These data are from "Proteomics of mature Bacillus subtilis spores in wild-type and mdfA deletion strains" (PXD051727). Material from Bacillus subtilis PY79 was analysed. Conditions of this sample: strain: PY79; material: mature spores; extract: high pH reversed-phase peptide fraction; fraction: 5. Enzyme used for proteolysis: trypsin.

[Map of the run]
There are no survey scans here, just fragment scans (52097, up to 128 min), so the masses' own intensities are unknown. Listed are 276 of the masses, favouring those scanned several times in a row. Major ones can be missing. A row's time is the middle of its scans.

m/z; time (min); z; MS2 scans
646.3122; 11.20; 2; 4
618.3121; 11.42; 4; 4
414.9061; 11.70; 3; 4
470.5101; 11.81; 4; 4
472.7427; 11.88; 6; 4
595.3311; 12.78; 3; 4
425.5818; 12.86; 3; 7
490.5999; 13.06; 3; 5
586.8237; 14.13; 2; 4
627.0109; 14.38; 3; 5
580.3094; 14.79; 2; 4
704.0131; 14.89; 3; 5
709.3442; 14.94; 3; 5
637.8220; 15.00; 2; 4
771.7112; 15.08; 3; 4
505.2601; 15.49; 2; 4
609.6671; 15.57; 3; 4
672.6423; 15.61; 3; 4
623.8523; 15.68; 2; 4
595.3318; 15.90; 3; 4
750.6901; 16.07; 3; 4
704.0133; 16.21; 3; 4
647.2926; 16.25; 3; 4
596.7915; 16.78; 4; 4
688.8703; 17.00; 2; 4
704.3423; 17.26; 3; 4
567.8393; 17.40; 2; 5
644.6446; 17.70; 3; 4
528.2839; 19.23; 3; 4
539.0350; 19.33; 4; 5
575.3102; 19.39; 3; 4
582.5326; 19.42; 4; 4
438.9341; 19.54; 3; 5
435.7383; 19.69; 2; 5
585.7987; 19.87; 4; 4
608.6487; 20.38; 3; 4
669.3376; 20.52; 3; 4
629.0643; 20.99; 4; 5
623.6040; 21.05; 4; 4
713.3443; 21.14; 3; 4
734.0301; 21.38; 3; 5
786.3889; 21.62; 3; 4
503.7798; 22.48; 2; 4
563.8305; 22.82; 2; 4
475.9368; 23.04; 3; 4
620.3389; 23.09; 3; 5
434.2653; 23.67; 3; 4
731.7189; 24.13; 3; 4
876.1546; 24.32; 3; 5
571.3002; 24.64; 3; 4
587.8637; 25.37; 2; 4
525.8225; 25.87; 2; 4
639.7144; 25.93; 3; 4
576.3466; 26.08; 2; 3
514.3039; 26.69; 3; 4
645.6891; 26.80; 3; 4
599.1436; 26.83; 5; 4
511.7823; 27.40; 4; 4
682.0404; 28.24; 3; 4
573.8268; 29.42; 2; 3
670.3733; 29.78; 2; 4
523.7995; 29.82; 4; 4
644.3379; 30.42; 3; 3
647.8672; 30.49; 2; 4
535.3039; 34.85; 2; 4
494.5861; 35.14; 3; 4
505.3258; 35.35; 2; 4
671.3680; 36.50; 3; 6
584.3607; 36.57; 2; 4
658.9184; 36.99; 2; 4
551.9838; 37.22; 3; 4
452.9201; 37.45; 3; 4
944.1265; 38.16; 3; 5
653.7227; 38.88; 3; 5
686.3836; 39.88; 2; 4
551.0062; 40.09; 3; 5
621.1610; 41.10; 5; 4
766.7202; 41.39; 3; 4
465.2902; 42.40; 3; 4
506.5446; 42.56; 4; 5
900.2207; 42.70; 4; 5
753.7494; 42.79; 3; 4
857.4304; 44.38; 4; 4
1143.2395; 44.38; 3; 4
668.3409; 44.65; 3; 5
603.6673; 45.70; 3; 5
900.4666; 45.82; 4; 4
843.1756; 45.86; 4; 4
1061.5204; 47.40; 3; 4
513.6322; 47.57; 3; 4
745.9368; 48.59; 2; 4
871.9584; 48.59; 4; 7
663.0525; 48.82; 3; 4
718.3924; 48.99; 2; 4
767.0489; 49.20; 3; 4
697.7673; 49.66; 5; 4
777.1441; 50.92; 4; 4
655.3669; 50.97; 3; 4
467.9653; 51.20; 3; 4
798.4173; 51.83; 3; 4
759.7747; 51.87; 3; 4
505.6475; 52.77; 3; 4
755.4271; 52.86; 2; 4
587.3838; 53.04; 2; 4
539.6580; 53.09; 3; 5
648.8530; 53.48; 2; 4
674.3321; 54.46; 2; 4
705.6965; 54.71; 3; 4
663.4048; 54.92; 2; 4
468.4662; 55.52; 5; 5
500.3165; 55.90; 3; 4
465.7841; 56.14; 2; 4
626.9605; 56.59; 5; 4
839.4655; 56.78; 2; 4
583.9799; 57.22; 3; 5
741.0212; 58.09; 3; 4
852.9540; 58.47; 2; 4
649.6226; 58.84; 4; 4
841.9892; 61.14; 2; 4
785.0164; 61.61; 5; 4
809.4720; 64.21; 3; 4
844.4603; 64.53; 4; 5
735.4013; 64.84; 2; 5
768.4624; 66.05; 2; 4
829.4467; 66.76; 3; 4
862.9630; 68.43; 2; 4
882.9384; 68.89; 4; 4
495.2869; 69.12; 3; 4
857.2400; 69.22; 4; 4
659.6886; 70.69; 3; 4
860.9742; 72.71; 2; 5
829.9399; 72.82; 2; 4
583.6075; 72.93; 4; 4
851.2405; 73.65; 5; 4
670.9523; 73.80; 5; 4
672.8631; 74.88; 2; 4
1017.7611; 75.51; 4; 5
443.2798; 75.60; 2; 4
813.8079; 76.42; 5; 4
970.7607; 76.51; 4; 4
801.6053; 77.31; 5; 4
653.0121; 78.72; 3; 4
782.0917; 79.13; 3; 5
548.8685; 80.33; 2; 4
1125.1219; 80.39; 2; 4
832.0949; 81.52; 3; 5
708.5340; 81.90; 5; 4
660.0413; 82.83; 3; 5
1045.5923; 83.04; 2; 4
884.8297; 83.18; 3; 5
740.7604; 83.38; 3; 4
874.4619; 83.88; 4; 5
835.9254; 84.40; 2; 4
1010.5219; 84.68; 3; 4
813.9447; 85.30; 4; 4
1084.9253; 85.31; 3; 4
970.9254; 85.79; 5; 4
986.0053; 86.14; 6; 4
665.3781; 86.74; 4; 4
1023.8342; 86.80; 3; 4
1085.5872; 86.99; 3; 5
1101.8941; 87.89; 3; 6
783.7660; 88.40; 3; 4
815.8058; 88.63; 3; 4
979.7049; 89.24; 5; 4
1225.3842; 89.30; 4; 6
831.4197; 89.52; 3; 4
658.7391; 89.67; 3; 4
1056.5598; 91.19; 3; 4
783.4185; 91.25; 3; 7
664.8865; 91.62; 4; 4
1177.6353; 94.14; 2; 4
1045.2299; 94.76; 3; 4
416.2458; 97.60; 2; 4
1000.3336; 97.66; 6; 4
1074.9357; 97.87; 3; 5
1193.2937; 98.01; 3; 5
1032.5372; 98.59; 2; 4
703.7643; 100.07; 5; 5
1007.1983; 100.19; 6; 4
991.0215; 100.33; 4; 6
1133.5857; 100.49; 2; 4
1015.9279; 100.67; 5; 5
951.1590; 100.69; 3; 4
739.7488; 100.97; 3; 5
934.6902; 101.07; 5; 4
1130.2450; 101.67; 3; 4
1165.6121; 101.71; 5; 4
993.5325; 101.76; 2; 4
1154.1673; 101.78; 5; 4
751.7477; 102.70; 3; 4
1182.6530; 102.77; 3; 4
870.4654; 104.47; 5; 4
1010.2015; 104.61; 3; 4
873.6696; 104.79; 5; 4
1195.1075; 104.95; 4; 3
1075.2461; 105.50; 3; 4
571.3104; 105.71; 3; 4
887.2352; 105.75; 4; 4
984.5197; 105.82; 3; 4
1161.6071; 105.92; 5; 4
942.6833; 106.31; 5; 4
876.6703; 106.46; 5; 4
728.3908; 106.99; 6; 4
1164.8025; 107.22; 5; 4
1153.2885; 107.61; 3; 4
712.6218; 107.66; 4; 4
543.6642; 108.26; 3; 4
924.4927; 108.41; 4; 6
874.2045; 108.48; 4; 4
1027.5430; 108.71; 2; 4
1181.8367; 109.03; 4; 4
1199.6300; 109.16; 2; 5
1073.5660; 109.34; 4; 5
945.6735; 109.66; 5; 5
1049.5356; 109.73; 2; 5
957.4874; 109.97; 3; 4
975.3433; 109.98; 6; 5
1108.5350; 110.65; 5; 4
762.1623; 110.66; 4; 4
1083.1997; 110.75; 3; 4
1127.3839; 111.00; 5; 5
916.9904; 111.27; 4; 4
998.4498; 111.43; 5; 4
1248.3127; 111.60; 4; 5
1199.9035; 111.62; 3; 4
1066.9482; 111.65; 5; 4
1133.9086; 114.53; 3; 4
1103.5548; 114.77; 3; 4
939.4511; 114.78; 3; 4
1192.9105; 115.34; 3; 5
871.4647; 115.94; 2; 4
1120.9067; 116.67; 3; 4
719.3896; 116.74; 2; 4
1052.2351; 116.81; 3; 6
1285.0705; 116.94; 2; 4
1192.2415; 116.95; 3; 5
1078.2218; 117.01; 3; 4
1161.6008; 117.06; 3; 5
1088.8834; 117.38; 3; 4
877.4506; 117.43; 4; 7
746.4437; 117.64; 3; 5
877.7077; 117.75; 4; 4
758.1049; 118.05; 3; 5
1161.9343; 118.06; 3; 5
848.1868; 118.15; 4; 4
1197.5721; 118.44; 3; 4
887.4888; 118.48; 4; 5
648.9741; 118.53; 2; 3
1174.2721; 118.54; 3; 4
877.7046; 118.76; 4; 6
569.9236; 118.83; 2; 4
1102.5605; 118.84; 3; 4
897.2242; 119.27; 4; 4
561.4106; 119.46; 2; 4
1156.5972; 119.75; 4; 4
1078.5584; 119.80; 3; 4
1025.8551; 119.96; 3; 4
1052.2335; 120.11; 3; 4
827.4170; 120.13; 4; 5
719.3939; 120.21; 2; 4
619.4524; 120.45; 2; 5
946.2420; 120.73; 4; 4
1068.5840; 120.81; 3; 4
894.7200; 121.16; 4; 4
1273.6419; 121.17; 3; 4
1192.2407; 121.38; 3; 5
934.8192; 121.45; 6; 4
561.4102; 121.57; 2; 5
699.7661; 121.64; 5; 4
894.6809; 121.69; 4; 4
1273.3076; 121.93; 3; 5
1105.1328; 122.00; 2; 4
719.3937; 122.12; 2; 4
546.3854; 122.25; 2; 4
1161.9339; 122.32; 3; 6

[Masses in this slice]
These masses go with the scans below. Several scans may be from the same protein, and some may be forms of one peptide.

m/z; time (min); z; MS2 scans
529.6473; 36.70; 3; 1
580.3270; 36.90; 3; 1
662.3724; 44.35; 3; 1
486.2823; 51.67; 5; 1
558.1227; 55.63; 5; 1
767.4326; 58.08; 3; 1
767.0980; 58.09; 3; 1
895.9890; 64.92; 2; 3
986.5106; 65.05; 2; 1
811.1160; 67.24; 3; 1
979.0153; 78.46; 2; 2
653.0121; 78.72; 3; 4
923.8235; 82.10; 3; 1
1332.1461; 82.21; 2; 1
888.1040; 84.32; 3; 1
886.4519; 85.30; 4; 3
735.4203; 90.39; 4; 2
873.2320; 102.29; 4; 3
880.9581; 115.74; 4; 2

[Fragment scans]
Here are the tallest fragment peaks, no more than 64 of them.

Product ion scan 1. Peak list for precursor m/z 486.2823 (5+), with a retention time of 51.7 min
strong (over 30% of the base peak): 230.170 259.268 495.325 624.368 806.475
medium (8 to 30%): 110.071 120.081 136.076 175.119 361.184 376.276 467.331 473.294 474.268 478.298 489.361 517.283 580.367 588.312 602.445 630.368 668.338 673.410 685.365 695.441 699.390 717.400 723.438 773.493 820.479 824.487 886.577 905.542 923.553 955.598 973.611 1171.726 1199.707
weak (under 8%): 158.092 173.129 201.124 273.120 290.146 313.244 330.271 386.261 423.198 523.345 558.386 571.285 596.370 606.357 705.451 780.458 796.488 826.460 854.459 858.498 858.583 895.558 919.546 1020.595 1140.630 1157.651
Sequences that fit:
  K[TMT6plex]HEVTVFSIK[TMT6plex]DPNLADR [0.95]
Matched peaks: 110.071 = Imm-H | 120.081 = Imm-F | 158.092 = y_1-NH3 | 173.129 = int(VT-CO) | 175.119 = y_1 | 201.124 = int(VT) | 230.170 = intact tag | 273.120 = y_2-NH3 | 290.146 = y_2 | 330.271 = a_1 | 361.184 = y_3 | 467.331 = a_2 | 473.294 = int(K[TMT6plex]D) | 474.268 = y_4 | 478.298 = b_2-NH3 | 495.325 = b_2 | 558.386 = int(SIK[TMT6plex]) | 571.285 = y_5-NH3 | 588.312 = y_5 | 596.370 = a_3 | 606.357 = b_3-H2O | 624.368 = b_3 | 668.338 = y_6-NH3 | 673.410 = int(SIK[TMT6plex]D) | 685.365 = y_6 | 695.441 = a_4 | 705.451 = int(FSIK[TMT6plex]) | 723.438 = b_4 | 796.488 = a_5 | 806.475 = b_5-H2O | 824.487 = b_5 | 895.558 = a_6 | 905.542 = b_6-H2O | 923.553 = b_6 | 1140.630 = b_8-NH3 | 1157.651 = b_8

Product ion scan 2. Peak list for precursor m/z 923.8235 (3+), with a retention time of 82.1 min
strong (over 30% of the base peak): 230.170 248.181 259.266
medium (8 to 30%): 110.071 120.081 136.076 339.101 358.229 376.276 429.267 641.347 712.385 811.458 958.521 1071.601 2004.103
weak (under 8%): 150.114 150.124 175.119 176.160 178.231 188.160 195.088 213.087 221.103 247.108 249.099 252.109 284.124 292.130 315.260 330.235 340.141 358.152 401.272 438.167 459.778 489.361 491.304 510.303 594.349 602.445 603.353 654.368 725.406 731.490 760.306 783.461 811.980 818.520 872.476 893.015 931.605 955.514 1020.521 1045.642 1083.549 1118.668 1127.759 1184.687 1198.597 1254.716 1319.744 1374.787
Sequences that fit:
  [TMT6plex]-QAPDAVFILSVHNEM[Oxidation]FAYDK[TMT6plex] [0.90]
Matched peaks: 110.071 = Imm-H | 120.081 = Imm-F | 136.076 = Imm-Y | 213.087 = int(PD) | 230.170 = intact tag | 252.109 = int(HN) | 284.124 = int(APD) | 330.235 = a_1 | 358.229 = b_1 | 376.276 = y_1 | 401.272 = a_2 | 429.267 = b_2 | 491.304 = y_2 | 641.347 = b_4 | 654.368 = y_3 | 712.385 = b_5 | 725.406 = y_4 | 783.461 = a_6 | 811.458 = b_6 | 872.476 = y_5 | 955.514 = y_6-CH4SO | 958.521 = b_7 | 1020.521 = y_15-H2O^2 | 1071.601 = b_8 | 1184.687 = b_9 | 1198.597 = y_8-CH4SO

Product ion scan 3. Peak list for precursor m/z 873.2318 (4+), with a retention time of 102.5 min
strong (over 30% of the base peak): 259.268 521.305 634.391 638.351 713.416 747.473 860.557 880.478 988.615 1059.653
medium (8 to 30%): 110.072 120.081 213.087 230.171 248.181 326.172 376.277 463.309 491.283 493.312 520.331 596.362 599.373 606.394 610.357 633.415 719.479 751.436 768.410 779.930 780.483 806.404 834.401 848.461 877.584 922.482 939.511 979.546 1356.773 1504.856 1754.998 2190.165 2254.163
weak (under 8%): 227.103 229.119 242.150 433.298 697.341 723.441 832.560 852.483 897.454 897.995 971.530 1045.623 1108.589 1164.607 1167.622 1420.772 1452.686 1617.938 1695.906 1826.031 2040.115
Sequences that fit:
  [TMT6plex]-GPHILLQALPDIIEEHPDVM[Oxidation]M[Oxidation]VFIGSK[TMT6plex] [0.90]
Matched peaks: 110.072 = Imm-H | 120.081 = Imm-F | 213.087 = int(PD) | 229.119 = int(DI) | 230.171 = intact tag | 242.150 = int(LQ) | 326.172 = int(LPD) | 376.277 = y_1 | 463.309 = y_2 | 493.312 = a_3 | 520.331 = y_3 | 521.305 = b_3 | 606.394 = a_4 | 633.415 = y_4 | 634.391 = b_4 | 697.341 = int(PDIIEE) | 719.479 = a_5 | 747.473 = b_5 | 780.483 = y_5 | 832.560 = a_6 | 860.557 = b_6 | 988.615 = b_7 | 1059.653 = b_8 | 1420.772 = y_11-CH4SO | 2254.163 = y_18-CH4SO

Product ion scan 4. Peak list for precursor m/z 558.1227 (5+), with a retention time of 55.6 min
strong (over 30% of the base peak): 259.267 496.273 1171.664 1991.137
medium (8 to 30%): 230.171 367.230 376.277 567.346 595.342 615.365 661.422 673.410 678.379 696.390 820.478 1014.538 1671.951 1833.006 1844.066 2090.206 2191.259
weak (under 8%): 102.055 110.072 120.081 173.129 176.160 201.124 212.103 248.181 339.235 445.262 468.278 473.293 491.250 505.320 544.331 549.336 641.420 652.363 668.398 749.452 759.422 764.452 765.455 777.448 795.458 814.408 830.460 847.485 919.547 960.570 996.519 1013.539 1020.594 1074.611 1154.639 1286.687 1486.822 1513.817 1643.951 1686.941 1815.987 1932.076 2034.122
Sequences that fit:
  [TMT6plex]-HEVTVFSIK[TMT6plex]DPNLADREK[TMT6plex] picked at isotope +1 [0.99]
Matched peaks: 102.055 = Imm-E | 110.072 = Imm-H | 120.081 = Imm-F | 173.129 = int(VT-CO) | 201.124 = int(VT) | 212.103 = int(PN) | 230.171 = intact tag | 339.235 = a_1 | 367.230 = b_1 | 376.277 = y_1 | 468.278 = a_2 | 473.293 = int(K[TMT6plex]D) | 496.273 = b_2 | 505.320 = y_2 | 567.346 = a_3 | 595.342 = b_3 | 615.365 = y_12^3 | 661.422 = y_3 | 668.398 = a_4 | 673.410 = int(SIK[TMT6plex]D) | 678.379 = b_4-H2O | 696.390 = b_4 | 759.422 = y_4-NH3 | 777.448 = b_5-H2O | 795.458 = b_5 | 830.460 = y_5-NH3 | 847.485 = y_5 | 960.570 = y_6 | 1074.611 = y_7 | 1154.639 = y_8-NH3 | 1171.664 = y_8 | 1286.687 = y_9 | 1643.951 = y_10 | 1844.066 = y_12 | 1991.137 = y_13 | 2090.206 = y_14 | 2191.259 = y_15

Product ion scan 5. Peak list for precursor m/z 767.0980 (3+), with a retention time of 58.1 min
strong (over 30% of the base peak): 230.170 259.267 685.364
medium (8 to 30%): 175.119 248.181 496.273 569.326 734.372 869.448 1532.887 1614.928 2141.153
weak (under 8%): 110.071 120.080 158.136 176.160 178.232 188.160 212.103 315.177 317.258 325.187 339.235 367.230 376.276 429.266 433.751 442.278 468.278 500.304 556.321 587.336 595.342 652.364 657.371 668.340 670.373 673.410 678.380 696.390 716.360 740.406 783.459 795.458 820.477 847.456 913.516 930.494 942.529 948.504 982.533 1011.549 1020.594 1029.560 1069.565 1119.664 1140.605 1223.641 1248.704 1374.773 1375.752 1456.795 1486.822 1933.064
Relative to scan 1, the neutral mass is about 128.10 Da lighter. The peaks in common include scan 1's y_1 and y_6. Moved by the same mass: scan 1's b_2 to 367.230 (b_1 here), b_3 to 496.273 (b_2 here), b_4 to 595.342 (b_3 here), b_5 to 696.390 (b_4 here), b_6 to 795.458 (b_5 here).
Sequences that fit:
  [TMT6plex]-HEVTVFSIK[TMT6plex]DPNLADR [0.99]
Matched peaks: 110.071 = Imm-H | 120.080 = Imm-F | 175.119 = y_1 | 230.170 = intact tag | 325.187 = int(PNL) | 339.235 = a_1 | 367.230 = b_1 | 468.278 = a_2 | 496.273 = b_2 | 595.342 = b_3 | 668.340 = y_6-NH3 | 673.410 = int(SIK[TMT6plex]D) | 678.380 = b_4-H2O | 685.364 = y_6 | 696.390 = b_4 | 795.458 = b_5 | 913.516 = b_12^2 | 942.529 = b_6 | 1011.549 = b_7-H2O | 1029.560 = b_7 | 1486.822 = y_11-H2O | 1614.928 = b_10 | 1933.064 = y_15

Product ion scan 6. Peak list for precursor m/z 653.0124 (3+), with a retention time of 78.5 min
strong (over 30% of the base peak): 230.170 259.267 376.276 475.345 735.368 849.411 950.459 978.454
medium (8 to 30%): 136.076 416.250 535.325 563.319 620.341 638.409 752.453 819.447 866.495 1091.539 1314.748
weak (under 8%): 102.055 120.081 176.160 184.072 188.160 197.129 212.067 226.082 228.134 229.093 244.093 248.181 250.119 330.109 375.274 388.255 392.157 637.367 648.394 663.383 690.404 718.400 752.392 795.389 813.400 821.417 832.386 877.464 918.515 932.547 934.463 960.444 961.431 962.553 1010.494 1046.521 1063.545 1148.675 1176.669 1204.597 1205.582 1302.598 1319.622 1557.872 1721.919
Sequences that fit:
  [TMT6plex]-WFGDNELNNYVK[TMT6plex] [0.99]
Matched peaks: 102.055 = Imm-E | 120.081 = Imm-F | 136.076 = Imm-Y | 226.082 = int(NE-H2O) | 228.134 = int(LN) | 229.093 = int(NN) | 230.170 = intact tag | 244.093 = int(NE) | 376.276 = y_1 | 388.255 = a_1 | 392.157 = int(NNY) | 416.250 = b_1 | 475.345 = y_2 | 535.325 = a_2 | 563.319 = b_2 | 620.341 = b_3 | 638.409 = y_3 | 735.368 = b_4 | 752.453 = y_4 | 821.417 = a_5 | 832.386 = b_5-NH3 | 849.411 = b_5 | 866.495 = y_5 | 950.459 = a_6 | 960.444 = b_6-H2O | 961.431 = b_6-NH3 | 962.553 = y_6-NH3 | 978.454 = b_6 | 1063.545 = a_7 | 1091.539 = b_7 | 1205.582 = b_8 | 1302.598 = b_9-NH3 | 1319.622 = b_9

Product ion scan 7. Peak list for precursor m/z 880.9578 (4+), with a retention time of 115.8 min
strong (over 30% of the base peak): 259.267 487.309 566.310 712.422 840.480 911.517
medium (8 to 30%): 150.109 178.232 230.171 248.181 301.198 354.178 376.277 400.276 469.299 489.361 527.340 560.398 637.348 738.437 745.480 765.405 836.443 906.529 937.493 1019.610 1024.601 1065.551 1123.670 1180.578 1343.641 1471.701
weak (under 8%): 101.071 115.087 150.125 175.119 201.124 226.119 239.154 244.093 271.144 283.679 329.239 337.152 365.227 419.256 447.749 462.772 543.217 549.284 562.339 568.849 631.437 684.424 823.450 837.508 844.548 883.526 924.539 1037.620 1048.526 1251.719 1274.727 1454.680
Sequences that fit:
  [TMT6plex]-AVSPQQAIVIADQNNASIQYDQTAQAPFFR [0.98]
Matched peaks: 101.071 = Imm-Q | 175.119 = y_1 | 201.124 = int(SI) | 226.119 = int(PQ) | 230.171 = intact tag | 244.093 = int(DQ) | 354.178 = int(PQQ) | 400.276 = b_2 | 469.299 = b_3-H2O | 487.309 = b_3 | 549.284 = y_4-NH3 | 566.310 = y_4 | 637.348 = y_5 | 684.424 = a_5 | 712.422 = b_5 | 765.405 = y_6 | 823.450 = b_6-NH3 | 836.443 = y_7 | 840.480 = b_6 | 883.526 = a_7 | 911.517 = b_7 | 937.493 = y_8 | 1024.601 = b_8 | 1048.526 = y_9-NH3 | 1065.551 = y_9 | 1123.670 = b_9 | 1180.578 = y_10 | 1343.641 = y_11 | 1454.680 = y_12-NH3 | 1471.701 = y_12

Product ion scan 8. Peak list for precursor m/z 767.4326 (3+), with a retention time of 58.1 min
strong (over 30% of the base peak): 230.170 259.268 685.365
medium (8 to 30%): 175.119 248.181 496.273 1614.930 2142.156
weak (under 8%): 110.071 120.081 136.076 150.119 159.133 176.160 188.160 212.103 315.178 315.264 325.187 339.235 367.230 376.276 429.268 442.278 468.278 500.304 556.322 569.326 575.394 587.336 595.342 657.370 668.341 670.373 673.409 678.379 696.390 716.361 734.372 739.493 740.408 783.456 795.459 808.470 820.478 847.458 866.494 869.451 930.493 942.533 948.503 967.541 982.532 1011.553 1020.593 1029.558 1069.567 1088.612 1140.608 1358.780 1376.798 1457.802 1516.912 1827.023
Sequences that fit:
  [TMT6plex]-HEVTVFSIK[TMT6plex]DPNLADR picked at isotope +1 [0.99]
Matched peaks: 110.071 = Imm-H | 120.081 = Imm-F | 175.119 = y_1 | 230.170 = intact tag | 325.187 = int(PNL) | 339.235 = a_1 | 367.230 = b_1 | 468.278 = a_2 | 496.273 = b_2 | 595.342 = b_3 | 668.341 = y_6-NH3 | 673.409 = int(SIK[TMT6plex]D) | 678.379 = b_4-H2O | 685.365 = y_6 | 696.390 = b_4 | 795.459 = b_5 | 942.533 = b_6 | 1011.553 = b_7-H2O | 1029.558 = b_7 | 1614.930 = b_10

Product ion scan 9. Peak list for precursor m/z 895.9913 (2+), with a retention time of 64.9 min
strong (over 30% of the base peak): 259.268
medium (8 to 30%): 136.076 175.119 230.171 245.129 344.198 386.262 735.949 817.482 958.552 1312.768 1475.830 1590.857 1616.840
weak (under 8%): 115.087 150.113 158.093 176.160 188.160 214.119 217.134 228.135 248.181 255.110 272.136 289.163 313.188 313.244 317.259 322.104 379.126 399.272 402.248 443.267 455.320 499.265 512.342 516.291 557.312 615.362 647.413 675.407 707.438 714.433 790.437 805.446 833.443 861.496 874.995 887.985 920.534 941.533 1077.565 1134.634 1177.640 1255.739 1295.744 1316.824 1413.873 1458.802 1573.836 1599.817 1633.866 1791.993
Sequences that fit: no confident match

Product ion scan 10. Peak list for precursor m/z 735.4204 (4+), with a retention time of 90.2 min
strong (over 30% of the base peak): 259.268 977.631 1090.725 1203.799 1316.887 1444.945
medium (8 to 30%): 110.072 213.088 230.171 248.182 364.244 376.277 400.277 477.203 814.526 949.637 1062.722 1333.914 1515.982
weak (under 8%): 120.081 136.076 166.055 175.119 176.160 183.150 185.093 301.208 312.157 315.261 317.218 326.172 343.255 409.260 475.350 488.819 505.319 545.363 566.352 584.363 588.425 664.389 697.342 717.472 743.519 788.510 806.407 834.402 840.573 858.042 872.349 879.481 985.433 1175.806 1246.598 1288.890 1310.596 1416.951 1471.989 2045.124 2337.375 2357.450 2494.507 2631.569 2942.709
Sequences that fit:
  [TMT6plex]-VK[TMT6plex]GPHILLQALPDIIEEHPDVM[Oxidation] [0.90]
  [TMT6plex]-VK[TMT6plex]GPHILLQALPDIIEEHP[Oxidation]DVM [0.05]
The fragments leave the site open.
Matched peaks, assuming the first: 110.072 = Imm-H | 166.055 = y_1 | 185.093 = int(PD-CO) | 213.088 = int(PD) | 230.171 = intact tag | 312.157 = int(PDV) | 326.172 = int(LPD) | 364.244 = b_6^3 | 477.203 = y_4 | 697.342 = int(PDIIEE) | 743.519 = b_3 | 840.573 = b_4 | 872.349 = y_7 | 949.637 = a_5 | 977.631 = b_5 | 985.433 = y_8 | 1062.722 = a_6 | 1090.725 = b_6 | 1175.806 = a_7 | 1203.799 = b_7 | 1246.598 = y_11-CH4SO | 1288.890 = a_8 | 1310.596 = y_11 | 1316.887 = b_8 | 1416.951 = a_9 | 1444.945 = b_9 | 1515.982 = b_10

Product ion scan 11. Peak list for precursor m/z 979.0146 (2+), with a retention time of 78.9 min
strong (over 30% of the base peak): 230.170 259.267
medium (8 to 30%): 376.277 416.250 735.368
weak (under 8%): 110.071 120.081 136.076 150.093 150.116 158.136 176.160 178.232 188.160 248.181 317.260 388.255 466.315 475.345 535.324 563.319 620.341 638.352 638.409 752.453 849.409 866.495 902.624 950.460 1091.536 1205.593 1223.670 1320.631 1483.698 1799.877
Same neutral mass as scan 6, in a different charge state and at about the same time. The peaks in common include that scan's b_4, b_5, b_7, y_1, y_2, y_3, y_4 and y_5.
Sequences that fit:
  [TMT6plex]-WFGDNELNNYVK[TMT6plex] [0.99]
Matched peaks: 120.081 = Imm-F | 136.076 = Imm-Y | 230.170 = intact tag | 376.277 = y_1 | 388.255 = a_1 | 416.250 = b_1 | 475.345 = y_2 | 535.324 = a_2 | 563.319 = b_2 | 620.341 = b_3 | 638.409 = y_3 | 735.368 = b_4 | 752.453 = y_4 | 849.409 = b_5 | 866.495 = y_5 | 1091.536 = b_7

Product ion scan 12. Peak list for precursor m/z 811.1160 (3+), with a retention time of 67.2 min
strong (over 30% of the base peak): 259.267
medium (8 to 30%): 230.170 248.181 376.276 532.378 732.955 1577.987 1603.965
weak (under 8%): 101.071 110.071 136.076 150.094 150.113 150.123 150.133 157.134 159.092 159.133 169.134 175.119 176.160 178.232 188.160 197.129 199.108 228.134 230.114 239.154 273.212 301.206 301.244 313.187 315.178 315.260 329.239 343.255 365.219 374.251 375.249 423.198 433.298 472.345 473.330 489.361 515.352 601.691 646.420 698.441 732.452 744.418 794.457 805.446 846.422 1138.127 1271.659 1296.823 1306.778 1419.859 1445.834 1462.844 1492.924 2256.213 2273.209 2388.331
Sequences that fit: unidentified

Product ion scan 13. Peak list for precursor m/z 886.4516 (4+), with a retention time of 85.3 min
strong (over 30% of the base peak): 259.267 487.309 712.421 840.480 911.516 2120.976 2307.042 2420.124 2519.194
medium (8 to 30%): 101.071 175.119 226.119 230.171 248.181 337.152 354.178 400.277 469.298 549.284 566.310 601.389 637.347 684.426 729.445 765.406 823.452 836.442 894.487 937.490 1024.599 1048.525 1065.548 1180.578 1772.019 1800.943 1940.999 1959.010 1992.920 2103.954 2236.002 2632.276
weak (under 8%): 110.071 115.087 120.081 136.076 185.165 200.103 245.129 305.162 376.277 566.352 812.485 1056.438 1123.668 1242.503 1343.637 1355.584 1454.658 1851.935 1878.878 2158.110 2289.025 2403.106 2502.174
Sequences that fit: not identified

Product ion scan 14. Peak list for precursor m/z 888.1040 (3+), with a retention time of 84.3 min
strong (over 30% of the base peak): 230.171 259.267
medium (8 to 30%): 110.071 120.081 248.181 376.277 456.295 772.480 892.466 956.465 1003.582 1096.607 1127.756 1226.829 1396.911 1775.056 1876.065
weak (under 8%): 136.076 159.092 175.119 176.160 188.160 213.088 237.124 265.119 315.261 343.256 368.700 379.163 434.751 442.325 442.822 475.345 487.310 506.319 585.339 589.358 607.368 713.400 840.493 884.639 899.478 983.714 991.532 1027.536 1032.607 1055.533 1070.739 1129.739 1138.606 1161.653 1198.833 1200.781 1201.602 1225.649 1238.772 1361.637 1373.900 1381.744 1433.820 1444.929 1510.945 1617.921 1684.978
Sequences that fit:
  [TMT6plex]-LYTM[Oxidation]SDVFVC[Carbamidomethyl]SSQWQEPLAR [0.99]
Matched peaks: 120.081 = Imm-F | 136.076 = Imm-Y | 159.092 = Imm-W | 175.119 = y_1 | 230.171 = intact tag | 315.261 = a_1 | 343.256 = b_1 | 456.295 = y_4 | 506.319 = b_2 | 585.339 = y_5 | 589.358 = b_3-H2O | 607.368 = b_3 | 713.400 = y_6 | 892.466 = b_6-CH4SO | 899.478 = y_7 | 956.465 = b_6 | 991.532 = b_7-CH4SO | 1027.536 = y_8 | 1055.533 = b_7 | 1138.606 = b_8-CH4SO | 1201.602 = y_10 | 1361.637 = y_11

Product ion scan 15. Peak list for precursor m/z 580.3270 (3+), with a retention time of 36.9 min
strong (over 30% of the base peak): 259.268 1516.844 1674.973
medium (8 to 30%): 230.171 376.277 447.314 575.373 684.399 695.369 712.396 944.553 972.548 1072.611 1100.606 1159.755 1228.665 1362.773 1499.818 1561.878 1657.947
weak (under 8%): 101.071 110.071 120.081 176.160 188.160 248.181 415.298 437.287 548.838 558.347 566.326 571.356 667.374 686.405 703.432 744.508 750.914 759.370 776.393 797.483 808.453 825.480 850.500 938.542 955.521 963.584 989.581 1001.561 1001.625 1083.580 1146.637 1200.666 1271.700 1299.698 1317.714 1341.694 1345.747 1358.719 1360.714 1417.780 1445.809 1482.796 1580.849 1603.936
Sequences that fit:
  [TMT6plex]-M[Oxidation]RNELFQQAK[TMT6plex] [0.90]
Matched peaks: 101.071 = Imm-Q | 120.081 = Imm-F | 230.171 = intact tag | 376.277 = y_1 | 447.314 = y_2 | 558.347 = y_3-NH3 | 575.373 = y_3 | 686.405 = y_4-NH3 | 703.432 = y_4 | 712.396 = b_4-CH4SO | 759.370 = b_4-NH3 | 776.393 = b_4 | 825.480 = b_5-CH4SO | 850.500 = y_5 | 963.584 = y_6 | 972.548 = b_6-CH4SO | 1100.606 = b_7-CH4SO | 1228.665 = b_8-CH4SO | 1299.698 = b_9-CH4SO | 1345.747 = y_9-NH3 | 1362.773 = y_9

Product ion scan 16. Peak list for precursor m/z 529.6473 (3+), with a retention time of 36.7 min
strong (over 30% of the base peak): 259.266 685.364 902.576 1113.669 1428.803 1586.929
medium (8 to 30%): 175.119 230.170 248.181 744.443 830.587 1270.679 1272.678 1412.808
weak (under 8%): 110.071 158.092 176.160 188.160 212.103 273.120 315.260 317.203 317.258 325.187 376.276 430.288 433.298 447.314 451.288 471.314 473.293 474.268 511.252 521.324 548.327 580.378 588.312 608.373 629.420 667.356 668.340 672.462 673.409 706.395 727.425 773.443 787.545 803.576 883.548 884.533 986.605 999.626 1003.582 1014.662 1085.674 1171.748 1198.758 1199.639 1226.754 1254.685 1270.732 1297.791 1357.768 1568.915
Relative to scan 5, the neutral mass is about 712.35 Da lighter. Recurring here: that scan's y_1 and y_6. Shifted by that mass: that scan's b_7 to 317.203 (b_1 here), b_10 to 902.576 (b_4 here).
Sequences that fit:
  [TMT6plex]-SIK[TMT6plex]DPNLADR [0.99]
Matched peaks: 158.092 = y_1-NH3 | 175.119 = y_1 | 230.170 = intact tag | 273.120 = y_2-NH3 | 317.203 = b_1 | 325.187 = int(PNL) | 430.288 = b_2 | 474.268 = y_4 | 511.252 = int(PNLAD) | 548.327 = b_6-H2O^2 | 588.312 = y_5 | 667.356 = y_6-H2O | 668.340 = y_6-NH3 | 685.364 = y_6 | 787.545 = b_3 | 902.576 = b_4 | 999.626 = b_5 | 1085.674 = a_6 | 1113.669 = b_6 | 1198.758 = a_7 | 1226.754 = b_7 | 1270.732 = y_9 | 1297.791 = b_8 | 1412.808 = b_9 | 1586.929 = precursor

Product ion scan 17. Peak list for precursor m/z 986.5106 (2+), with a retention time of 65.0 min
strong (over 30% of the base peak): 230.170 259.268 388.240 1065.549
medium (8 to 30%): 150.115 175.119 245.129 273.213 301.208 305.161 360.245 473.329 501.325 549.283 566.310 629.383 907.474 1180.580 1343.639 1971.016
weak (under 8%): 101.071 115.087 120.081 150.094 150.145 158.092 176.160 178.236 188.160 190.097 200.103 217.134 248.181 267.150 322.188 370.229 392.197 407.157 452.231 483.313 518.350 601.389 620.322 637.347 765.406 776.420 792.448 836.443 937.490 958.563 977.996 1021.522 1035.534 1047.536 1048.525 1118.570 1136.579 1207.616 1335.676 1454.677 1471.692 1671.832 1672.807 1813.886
Against scan 7, this peptide measures about 1548.80 Da lighter. The peaks in common include that scan's y_5, y_6, y_7, y_8, y_9, y_10, y_11 and y_12.
Sequences that fit:
  [TMT6plex]-ASIQYDQTAQAPFFR [0.99]
Matched peaks: 101.071 = Imm-Q | 120.081 = Imm-F | 158.092 = y_1-NH3 | 175.119 = y_1 | 200.103 = int(AQ) | 217.134 = int(PF-CO) | 230.170 = intact tag | 245.129 = int(PF) | 273.213 = a_1 | 301.208 = b_1 | 305.161 = y_2-NH3 | 322.188 = y_2 | 360.245 = a_2 | 370.229 = b_2-H2O | 388.240 = b_2 | 392.197 = int(PFF) | 407.157 = int(QYD) | 452.231 = y_3-NH3 | 473.329 = a_3 | 483.313 = b_3-H2O | 501.325 = b_3 | 549.283 = y_4-NH3 | 566.310 = y_4 | 601.389 = a_4 | 620.322 = y_5-NH3 | 629.383 = b_4 | 637.347 = y_5 | 765.406 = y_6 | 792.448 = b_5 | 836.443 = y_7 | 907.474 = b_6 | 937.490 = y_8 | 977.996 = precursor-NH3^2 | 1035.534 = b_7 | 1047.536 = y_9-H2O | 1048.525 = y_9-NH3 | 1065.549 = y_9 | 1118.570 = b_8-H2O | 1136.579 = b_8 | 1180.580 = y_10 | 1207.616 = b_9 | 1335.676 = b_10 | 1343.639 = y_11 | 1454.677 = y_12-NH3 | 1471.692 = y_12

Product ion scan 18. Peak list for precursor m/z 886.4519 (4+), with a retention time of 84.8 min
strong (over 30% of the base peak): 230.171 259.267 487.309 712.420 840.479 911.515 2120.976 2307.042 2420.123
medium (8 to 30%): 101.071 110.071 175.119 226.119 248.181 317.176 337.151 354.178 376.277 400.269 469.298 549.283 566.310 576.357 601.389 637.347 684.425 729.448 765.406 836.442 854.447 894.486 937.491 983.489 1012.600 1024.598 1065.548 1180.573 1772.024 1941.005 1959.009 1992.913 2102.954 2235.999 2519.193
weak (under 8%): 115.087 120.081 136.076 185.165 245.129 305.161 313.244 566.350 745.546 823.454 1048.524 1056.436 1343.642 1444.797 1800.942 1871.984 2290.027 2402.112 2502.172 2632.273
Against scan 7, this peptide measures about 21.98 Da heavier. Shared peaks include scan 7's y_4, y_5, y_6, y_7, y_8, y_9, y_10 and y_11.
Sequences that fit:
  [TMT6plex]-AVSPQQAIVIADQNNASIQYDQTAQAPFFR, carrying a sodium ion in place of a proton (+21.982 Da) at an undetermined site [0.90]
Matched peaks: 101.071 = Imm-Q | 120.081 = Imm-F | 136.076 = Imm-Y | 175.119 = y_1 | 226.119 = int(PQ) | 230.171 = intact tag | 245.129 = int(PF) | 305.161 = y_2-NH3 | 354.178 = int(PQQ) | 469.298 = b_3-H2O | 487.309 = b_3 | 549.283 = y_4-NH3 | 566.310 = y_4 | 566.350 = b_4-H2O | 637.347 = y_5 | 684.425 = a_5 | 712.420 = b_5 | 765.406 = y_6 | 823.454 = b_6-NH3 | 836.442 = y_7 | 840.479 = b_6 | 894.486 = b_7-NH3 | 911.515 = b_7 | 937.491 = y_8 | 1024.598 = b_8 | 1048.524 = y_9-NH3 | 1065.548 = y_9 | 1180.573 = y_10 | 1343.642 = y_11 | 1444.797 = b_12 | 1800.942 = b_15 | 1871.984 = b_16 | 1941.005 = b_17-H2O | 1959.009 = b_17 | 2235.999 = y_19 | 2290.027 = y_20-NH3 | 2307.042 = y_20 | 2402.112 = y_21-H2O | 2420.123 = y_21 | 2502.172 = y_22-NH3 | 2519.193 = y_22 | 2632.273 = y_23

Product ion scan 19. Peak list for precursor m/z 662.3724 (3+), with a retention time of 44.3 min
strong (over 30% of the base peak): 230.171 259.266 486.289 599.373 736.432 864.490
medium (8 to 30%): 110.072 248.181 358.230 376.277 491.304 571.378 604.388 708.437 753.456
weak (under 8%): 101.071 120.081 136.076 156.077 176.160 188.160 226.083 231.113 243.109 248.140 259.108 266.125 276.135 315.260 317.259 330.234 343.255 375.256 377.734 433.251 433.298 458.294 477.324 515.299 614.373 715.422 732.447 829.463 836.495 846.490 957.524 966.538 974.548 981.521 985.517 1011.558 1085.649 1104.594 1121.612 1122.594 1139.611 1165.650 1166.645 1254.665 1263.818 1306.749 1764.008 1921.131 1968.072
Sequences that fit:
  [TMT6plex]-QQLHQFQNQLDK[TMT6plex] [0.99]
Matched peaks: 101.071 = Imm-Q | 110.072 = Imm-H | 120.081 = Imm-F | 230.171 = intact tag | 243.109 = int(QN) | 248.140 = int(QF-CO) | 266.125 = int(HQ) | 276.135 = int(QF) | 330.234 = a_1 | 358.230 = b_1 | 376.277 = y_1 | 458.294 = a_2 | 486.289 = b_2 | 491.304 = y_2 | 571.378 = a_3 | 599.373 = b_3 | 604.388 = y_3 | 708.437 = a_4 | 715.422 = y_4-NH3 | 732.447 = y_4 | 736.432 = b_4 | 829.463 = y_5-NH3 | 836.495 = a_5 | 846.490 = y_5 | 864.490 = b_5 | 957.524 = y_6-NH3 | 974.548 = y_6 | 1011.558 = b_6 | 1104.594 = y_7-NH3 | 1121.612 = y_7 | 1122.594 = b_7-NH3 | 1139.611 = b_7

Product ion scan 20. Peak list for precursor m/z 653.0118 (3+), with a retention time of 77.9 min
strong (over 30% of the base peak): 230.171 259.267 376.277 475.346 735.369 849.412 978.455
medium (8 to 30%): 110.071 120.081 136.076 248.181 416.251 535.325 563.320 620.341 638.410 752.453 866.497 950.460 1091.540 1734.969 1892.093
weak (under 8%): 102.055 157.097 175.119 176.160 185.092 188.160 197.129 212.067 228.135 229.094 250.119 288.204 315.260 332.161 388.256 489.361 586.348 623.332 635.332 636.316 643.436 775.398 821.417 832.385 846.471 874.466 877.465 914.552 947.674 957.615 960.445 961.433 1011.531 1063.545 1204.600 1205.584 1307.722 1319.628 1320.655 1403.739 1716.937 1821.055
Same neutral mass as scan 11, at another charge. Recurring here: scan 11's b_4, b_5, b_7, y_1, y_2, y_3, y_4 and y_5.
Sequences that fit:
  [TMT6plex]-WFGDNELNNYVK[TMT6plex] [0.99]
Matched peaks: 102.055 = Imm-E | 120.081 = Imm-F | 136.076 = Imm-Y | 228.135 = int(LN) | 229.094 = int(NN) | 230.171 = intact tag | 376.277 = y_1 | 388.256 = a_1 | 416.251 = b_1 | 475.346 = y_2 | 535.325 = a_2 | 563.320 = b_2 | 620.341 = b_3 | 638.410 = y_3 | 735.369 = b_4 | 752.453 = y_4 | 821.417 = a_5 | 832.385 = b_5-NH3 | 849.412 = b_5 | 866.497 = y_5 | 950.460 = a_6 | 960.445 = b_6-H2O | 961.433 = b_6-NH3 | 978.455 = b_6 | 1063.545 = a_7 | 1091.540 = b_7 | 1205.584 = b_8 | 1319.628 = b_9

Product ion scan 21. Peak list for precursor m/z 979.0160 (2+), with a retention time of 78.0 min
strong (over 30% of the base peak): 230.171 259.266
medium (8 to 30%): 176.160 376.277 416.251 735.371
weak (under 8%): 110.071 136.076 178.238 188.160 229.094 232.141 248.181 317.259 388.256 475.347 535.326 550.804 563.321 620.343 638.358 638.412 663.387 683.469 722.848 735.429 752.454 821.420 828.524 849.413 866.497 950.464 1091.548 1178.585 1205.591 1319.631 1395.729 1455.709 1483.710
The same neutral mass as scan 6, at another charge and at about the same time. Shared peaks include scan 6's b_7, b_8, b_9, y_1, y_2, y_3, y_4 and y_5.
Sequences that fit:
  [TMT6plex]-WFGDNELNNYVK[TMT6plex] [0.99]
Matched peaks: 136.076 = Imm-Y | 230.171 = intact tag | 376.277 = y_1 | 388.256 = a_1 | 416.251 = b_1 | 475.347 = y_2 | 535.326 = a_2 | 563.321 = b_2 | 620.343 = b_3 | 638.412 = y_3 | 735.371 = b_4 | 735.429 = y_4-NH3 | 752.454 = y_4 | 821.420 = a_5 | 849.413 = b_5 | 866.497 = y_5 | 1091.548 = b_7 | 1205.591 = b_8 | 1319.631 = b_9

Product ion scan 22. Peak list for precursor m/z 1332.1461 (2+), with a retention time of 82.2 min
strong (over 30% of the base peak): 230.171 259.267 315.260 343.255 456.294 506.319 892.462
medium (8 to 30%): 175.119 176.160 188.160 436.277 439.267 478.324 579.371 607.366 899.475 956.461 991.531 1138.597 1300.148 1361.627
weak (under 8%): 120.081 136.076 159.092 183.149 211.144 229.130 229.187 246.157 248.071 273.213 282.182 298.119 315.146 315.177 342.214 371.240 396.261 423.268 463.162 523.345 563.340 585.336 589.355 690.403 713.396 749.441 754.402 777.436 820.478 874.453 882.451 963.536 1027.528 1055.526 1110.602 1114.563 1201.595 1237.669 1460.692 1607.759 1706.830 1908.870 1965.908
Sequences that fit:
  [TMT6plex]-LYTM[Oxidation]SDVFVC[Carbamidomethyl]SSQWQEPLAR picked at isotope +1 [0.99]
Matched peaks: 120.081 = Imm-F | 136.076 = Imm-Y | 159.092 = Imm-W | 175.119 = y_1 | 183.149 = int(PL-CO) | 211.144 = int(PL) | 229.130 = y_2-NH3 | 230.171 = intact tag | 246.157 = y_2 | 248.071 = int(C[Carbamidomethyl]S) | 282.182 = int(PLA) | 315.146 = int(QW) | 315.260 = a_1 | 342.214 = y_3-NH3 | 343.255 = b_1 | 439.267 = y_4-NH3 | 456.294 = y_4 | 463.162 = int(C[Carbamidomethyl]SSQ) | 478.324 = a_2 | 506.319 = b_2 | 579.371 = a_3 | 585.336 = y_5 | 589.355 = b_3-H2O | 607.366 = b_3 | 690.403 = b_4-CH4SO | 713.396 = y_6 | 754.402 = b_4 | 777.436 = b_5-CH4SO | 882.451 = y_7-NH3 | 892.462 = b_6-CH4SO | 899.475 = y_7 | 956.461 = b_6 | 991.531 = b_7-CH4SO | 1027.528 = y_8 | 1055.526 = b_7 | 1114.563 = y_9 | 1138.597 = b_8-CH4SO | 1201.595 = y_10 | 1237.669 = b_9-CH4SO | 1361.627 = y_11 | 1460.692 = y_12 | 1607.759 = y_13 | 1706.830 = y_14

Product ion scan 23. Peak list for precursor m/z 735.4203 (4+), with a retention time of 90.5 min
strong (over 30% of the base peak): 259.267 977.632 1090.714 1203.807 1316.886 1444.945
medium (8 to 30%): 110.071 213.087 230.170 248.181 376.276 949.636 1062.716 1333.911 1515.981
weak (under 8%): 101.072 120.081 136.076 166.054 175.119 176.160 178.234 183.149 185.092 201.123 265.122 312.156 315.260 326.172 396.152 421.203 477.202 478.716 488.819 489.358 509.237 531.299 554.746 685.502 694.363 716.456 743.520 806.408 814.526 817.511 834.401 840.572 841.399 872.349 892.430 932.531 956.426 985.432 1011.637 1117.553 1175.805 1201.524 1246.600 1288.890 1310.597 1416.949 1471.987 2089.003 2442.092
The same precursor as scan 10 and at about the same time. Shared peaks include that scan's b_8, b_9, b_10, y_1, y_4, y_7, y_8 and y_11.
Sequences that fit:
  [TMT6plex]-VK[TMT6plex]GPHILLQALPDIIEEHPDVM[Oxidation] [0.99]
Matched peaks: 101.072 = Imm-Q | 110.071 = Imm-H | 166.054 = y_1 | 185.092 = int(PD-CO) | 201.123 = y_2-CH4SO | 213.087 = int(PD) | 230.170 = intact tag | 265.122 = y_2 | 312.156 = int(PDV) | 326.172 = int(LPD) | 396.152 = int(EEH) | 477.202 = y_4 | 509.237 = int(IEEH) | 743.520 = b_3 | 840.572 = b_4 | 872.349 = y_7 | 949.636 = a_5 | 977.632 = b_5 | 985.432 = y_8 | 1062.716 = a_6 | 1090.714 = b_6 | 1175.805 = a_7 | 1203.807 = b_7 | 1246.600 = y_11-CH4SO | 1288.890 = a_8 | 1310.597 = y_11 | 1316.886 = b_8 | 1416.949 = a_9 | 1444.945 = b_9 | 1515.981 = b_10

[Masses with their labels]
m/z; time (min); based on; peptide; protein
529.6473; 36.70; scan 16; [TMT6plex]-SIK[TMT6plex]DPNLADR; cotSA
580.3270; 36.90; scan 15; [TMT6plex]-M[Oxidation]RNELFQQAK[TMT6plex]; yizC
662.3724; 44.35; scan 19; [TMT6plex]-QQLHQFQNQLDK[TMT6plex]; yizC
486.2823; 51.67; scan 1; K[TMT6plex]HEVTVFSIK[TMT6plex]DPNLADR; cotSA
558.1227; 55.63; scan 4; [TMT6plex]-HEVTVFSIK[TMT6plex]DPNLADREK[TMT6plex] picked at isotope +1; cotSA
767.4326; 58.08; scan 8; [TMT6plex]-HEVTVFSIK[TMT6plex]DPNLADR picked at isotope +1; cotSA
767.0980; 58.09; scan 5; [TMT6plex]-HEVTVFSIK[TMT6plex]DPNLADR; cotSA
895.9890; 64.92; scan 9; unassigned; -
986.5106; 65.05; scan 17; [TMT6plex]-ASIQYDQTAQAPFFR; sleL
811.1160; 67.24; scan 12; unassigned; -
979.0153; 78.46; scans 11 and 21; [TMT6plex]-WFGDNELNNYVK[TMT6plex]; cotSA
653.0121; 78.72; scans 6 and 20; [TMT6plex]-WFGDNELNNYVK[TMT6plex]; cotSA
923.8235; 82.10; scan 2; [TMT6plex]-QAPDAVFILSVHNEM[Oxidation]FAYDK[TMT6plex]; cotSA
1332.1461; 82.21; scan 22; [TMT6plex]-LYTM[Oxidation]SDVFVC[Carbamidomethyl]SSQWQEPLAR picked at isotope +1; cotSA
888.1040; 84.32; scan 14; [TMT6plex]-LYTM[Oxidation]SDVFVC[Carbamidomethyl]SSQWQEPLAR; cotSA
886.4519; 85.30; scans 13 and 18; [TMT6plex]-AVSPQQAIVIADQNNASIQYDQTAQAPFFR plus a sodium ion in place of a proton (+21.982 Da), site not determined; sleL
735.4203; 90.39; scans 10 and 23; [TMT6plex]-VK[TMT6plex]GPHILLQALPDIIEEHPDVM[Oxidation]; cotSA
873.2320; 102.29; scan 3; [TMT6plex]-GPHILLQALPDIIEEHPDVM[Oxidation]M[Oxidation]VFIGSK[TMT6plex]; cotSA
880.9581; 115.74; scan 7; [TMT6plex]-AVSPQQAIVIADQNNASIQYDQTAQAPFFR; sleL

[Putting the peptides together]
- Scans 1, 2, 3, 4, 5, 6, 8, 10, 11, 14, 16, 20, 21, 22 and 23: 9 peptides of Spore coat protein SA (cotSA, P46915). These scans cover residues 35-53, 98-117, 203-243 and 270-289 of its 377 residues.
- Scans 7, 17 and 18: 2 peptides of Cortical fragment-lytic enzyme (sleL, P37531). These scans cover residues 340-369 of its 431 residues.
- Scans 15 and 19: 2 peptides of Uncharacterized protein YizC (yizC, C0H3Y5). These scans cover residues 1-10 and 52-63 of its 65 residues.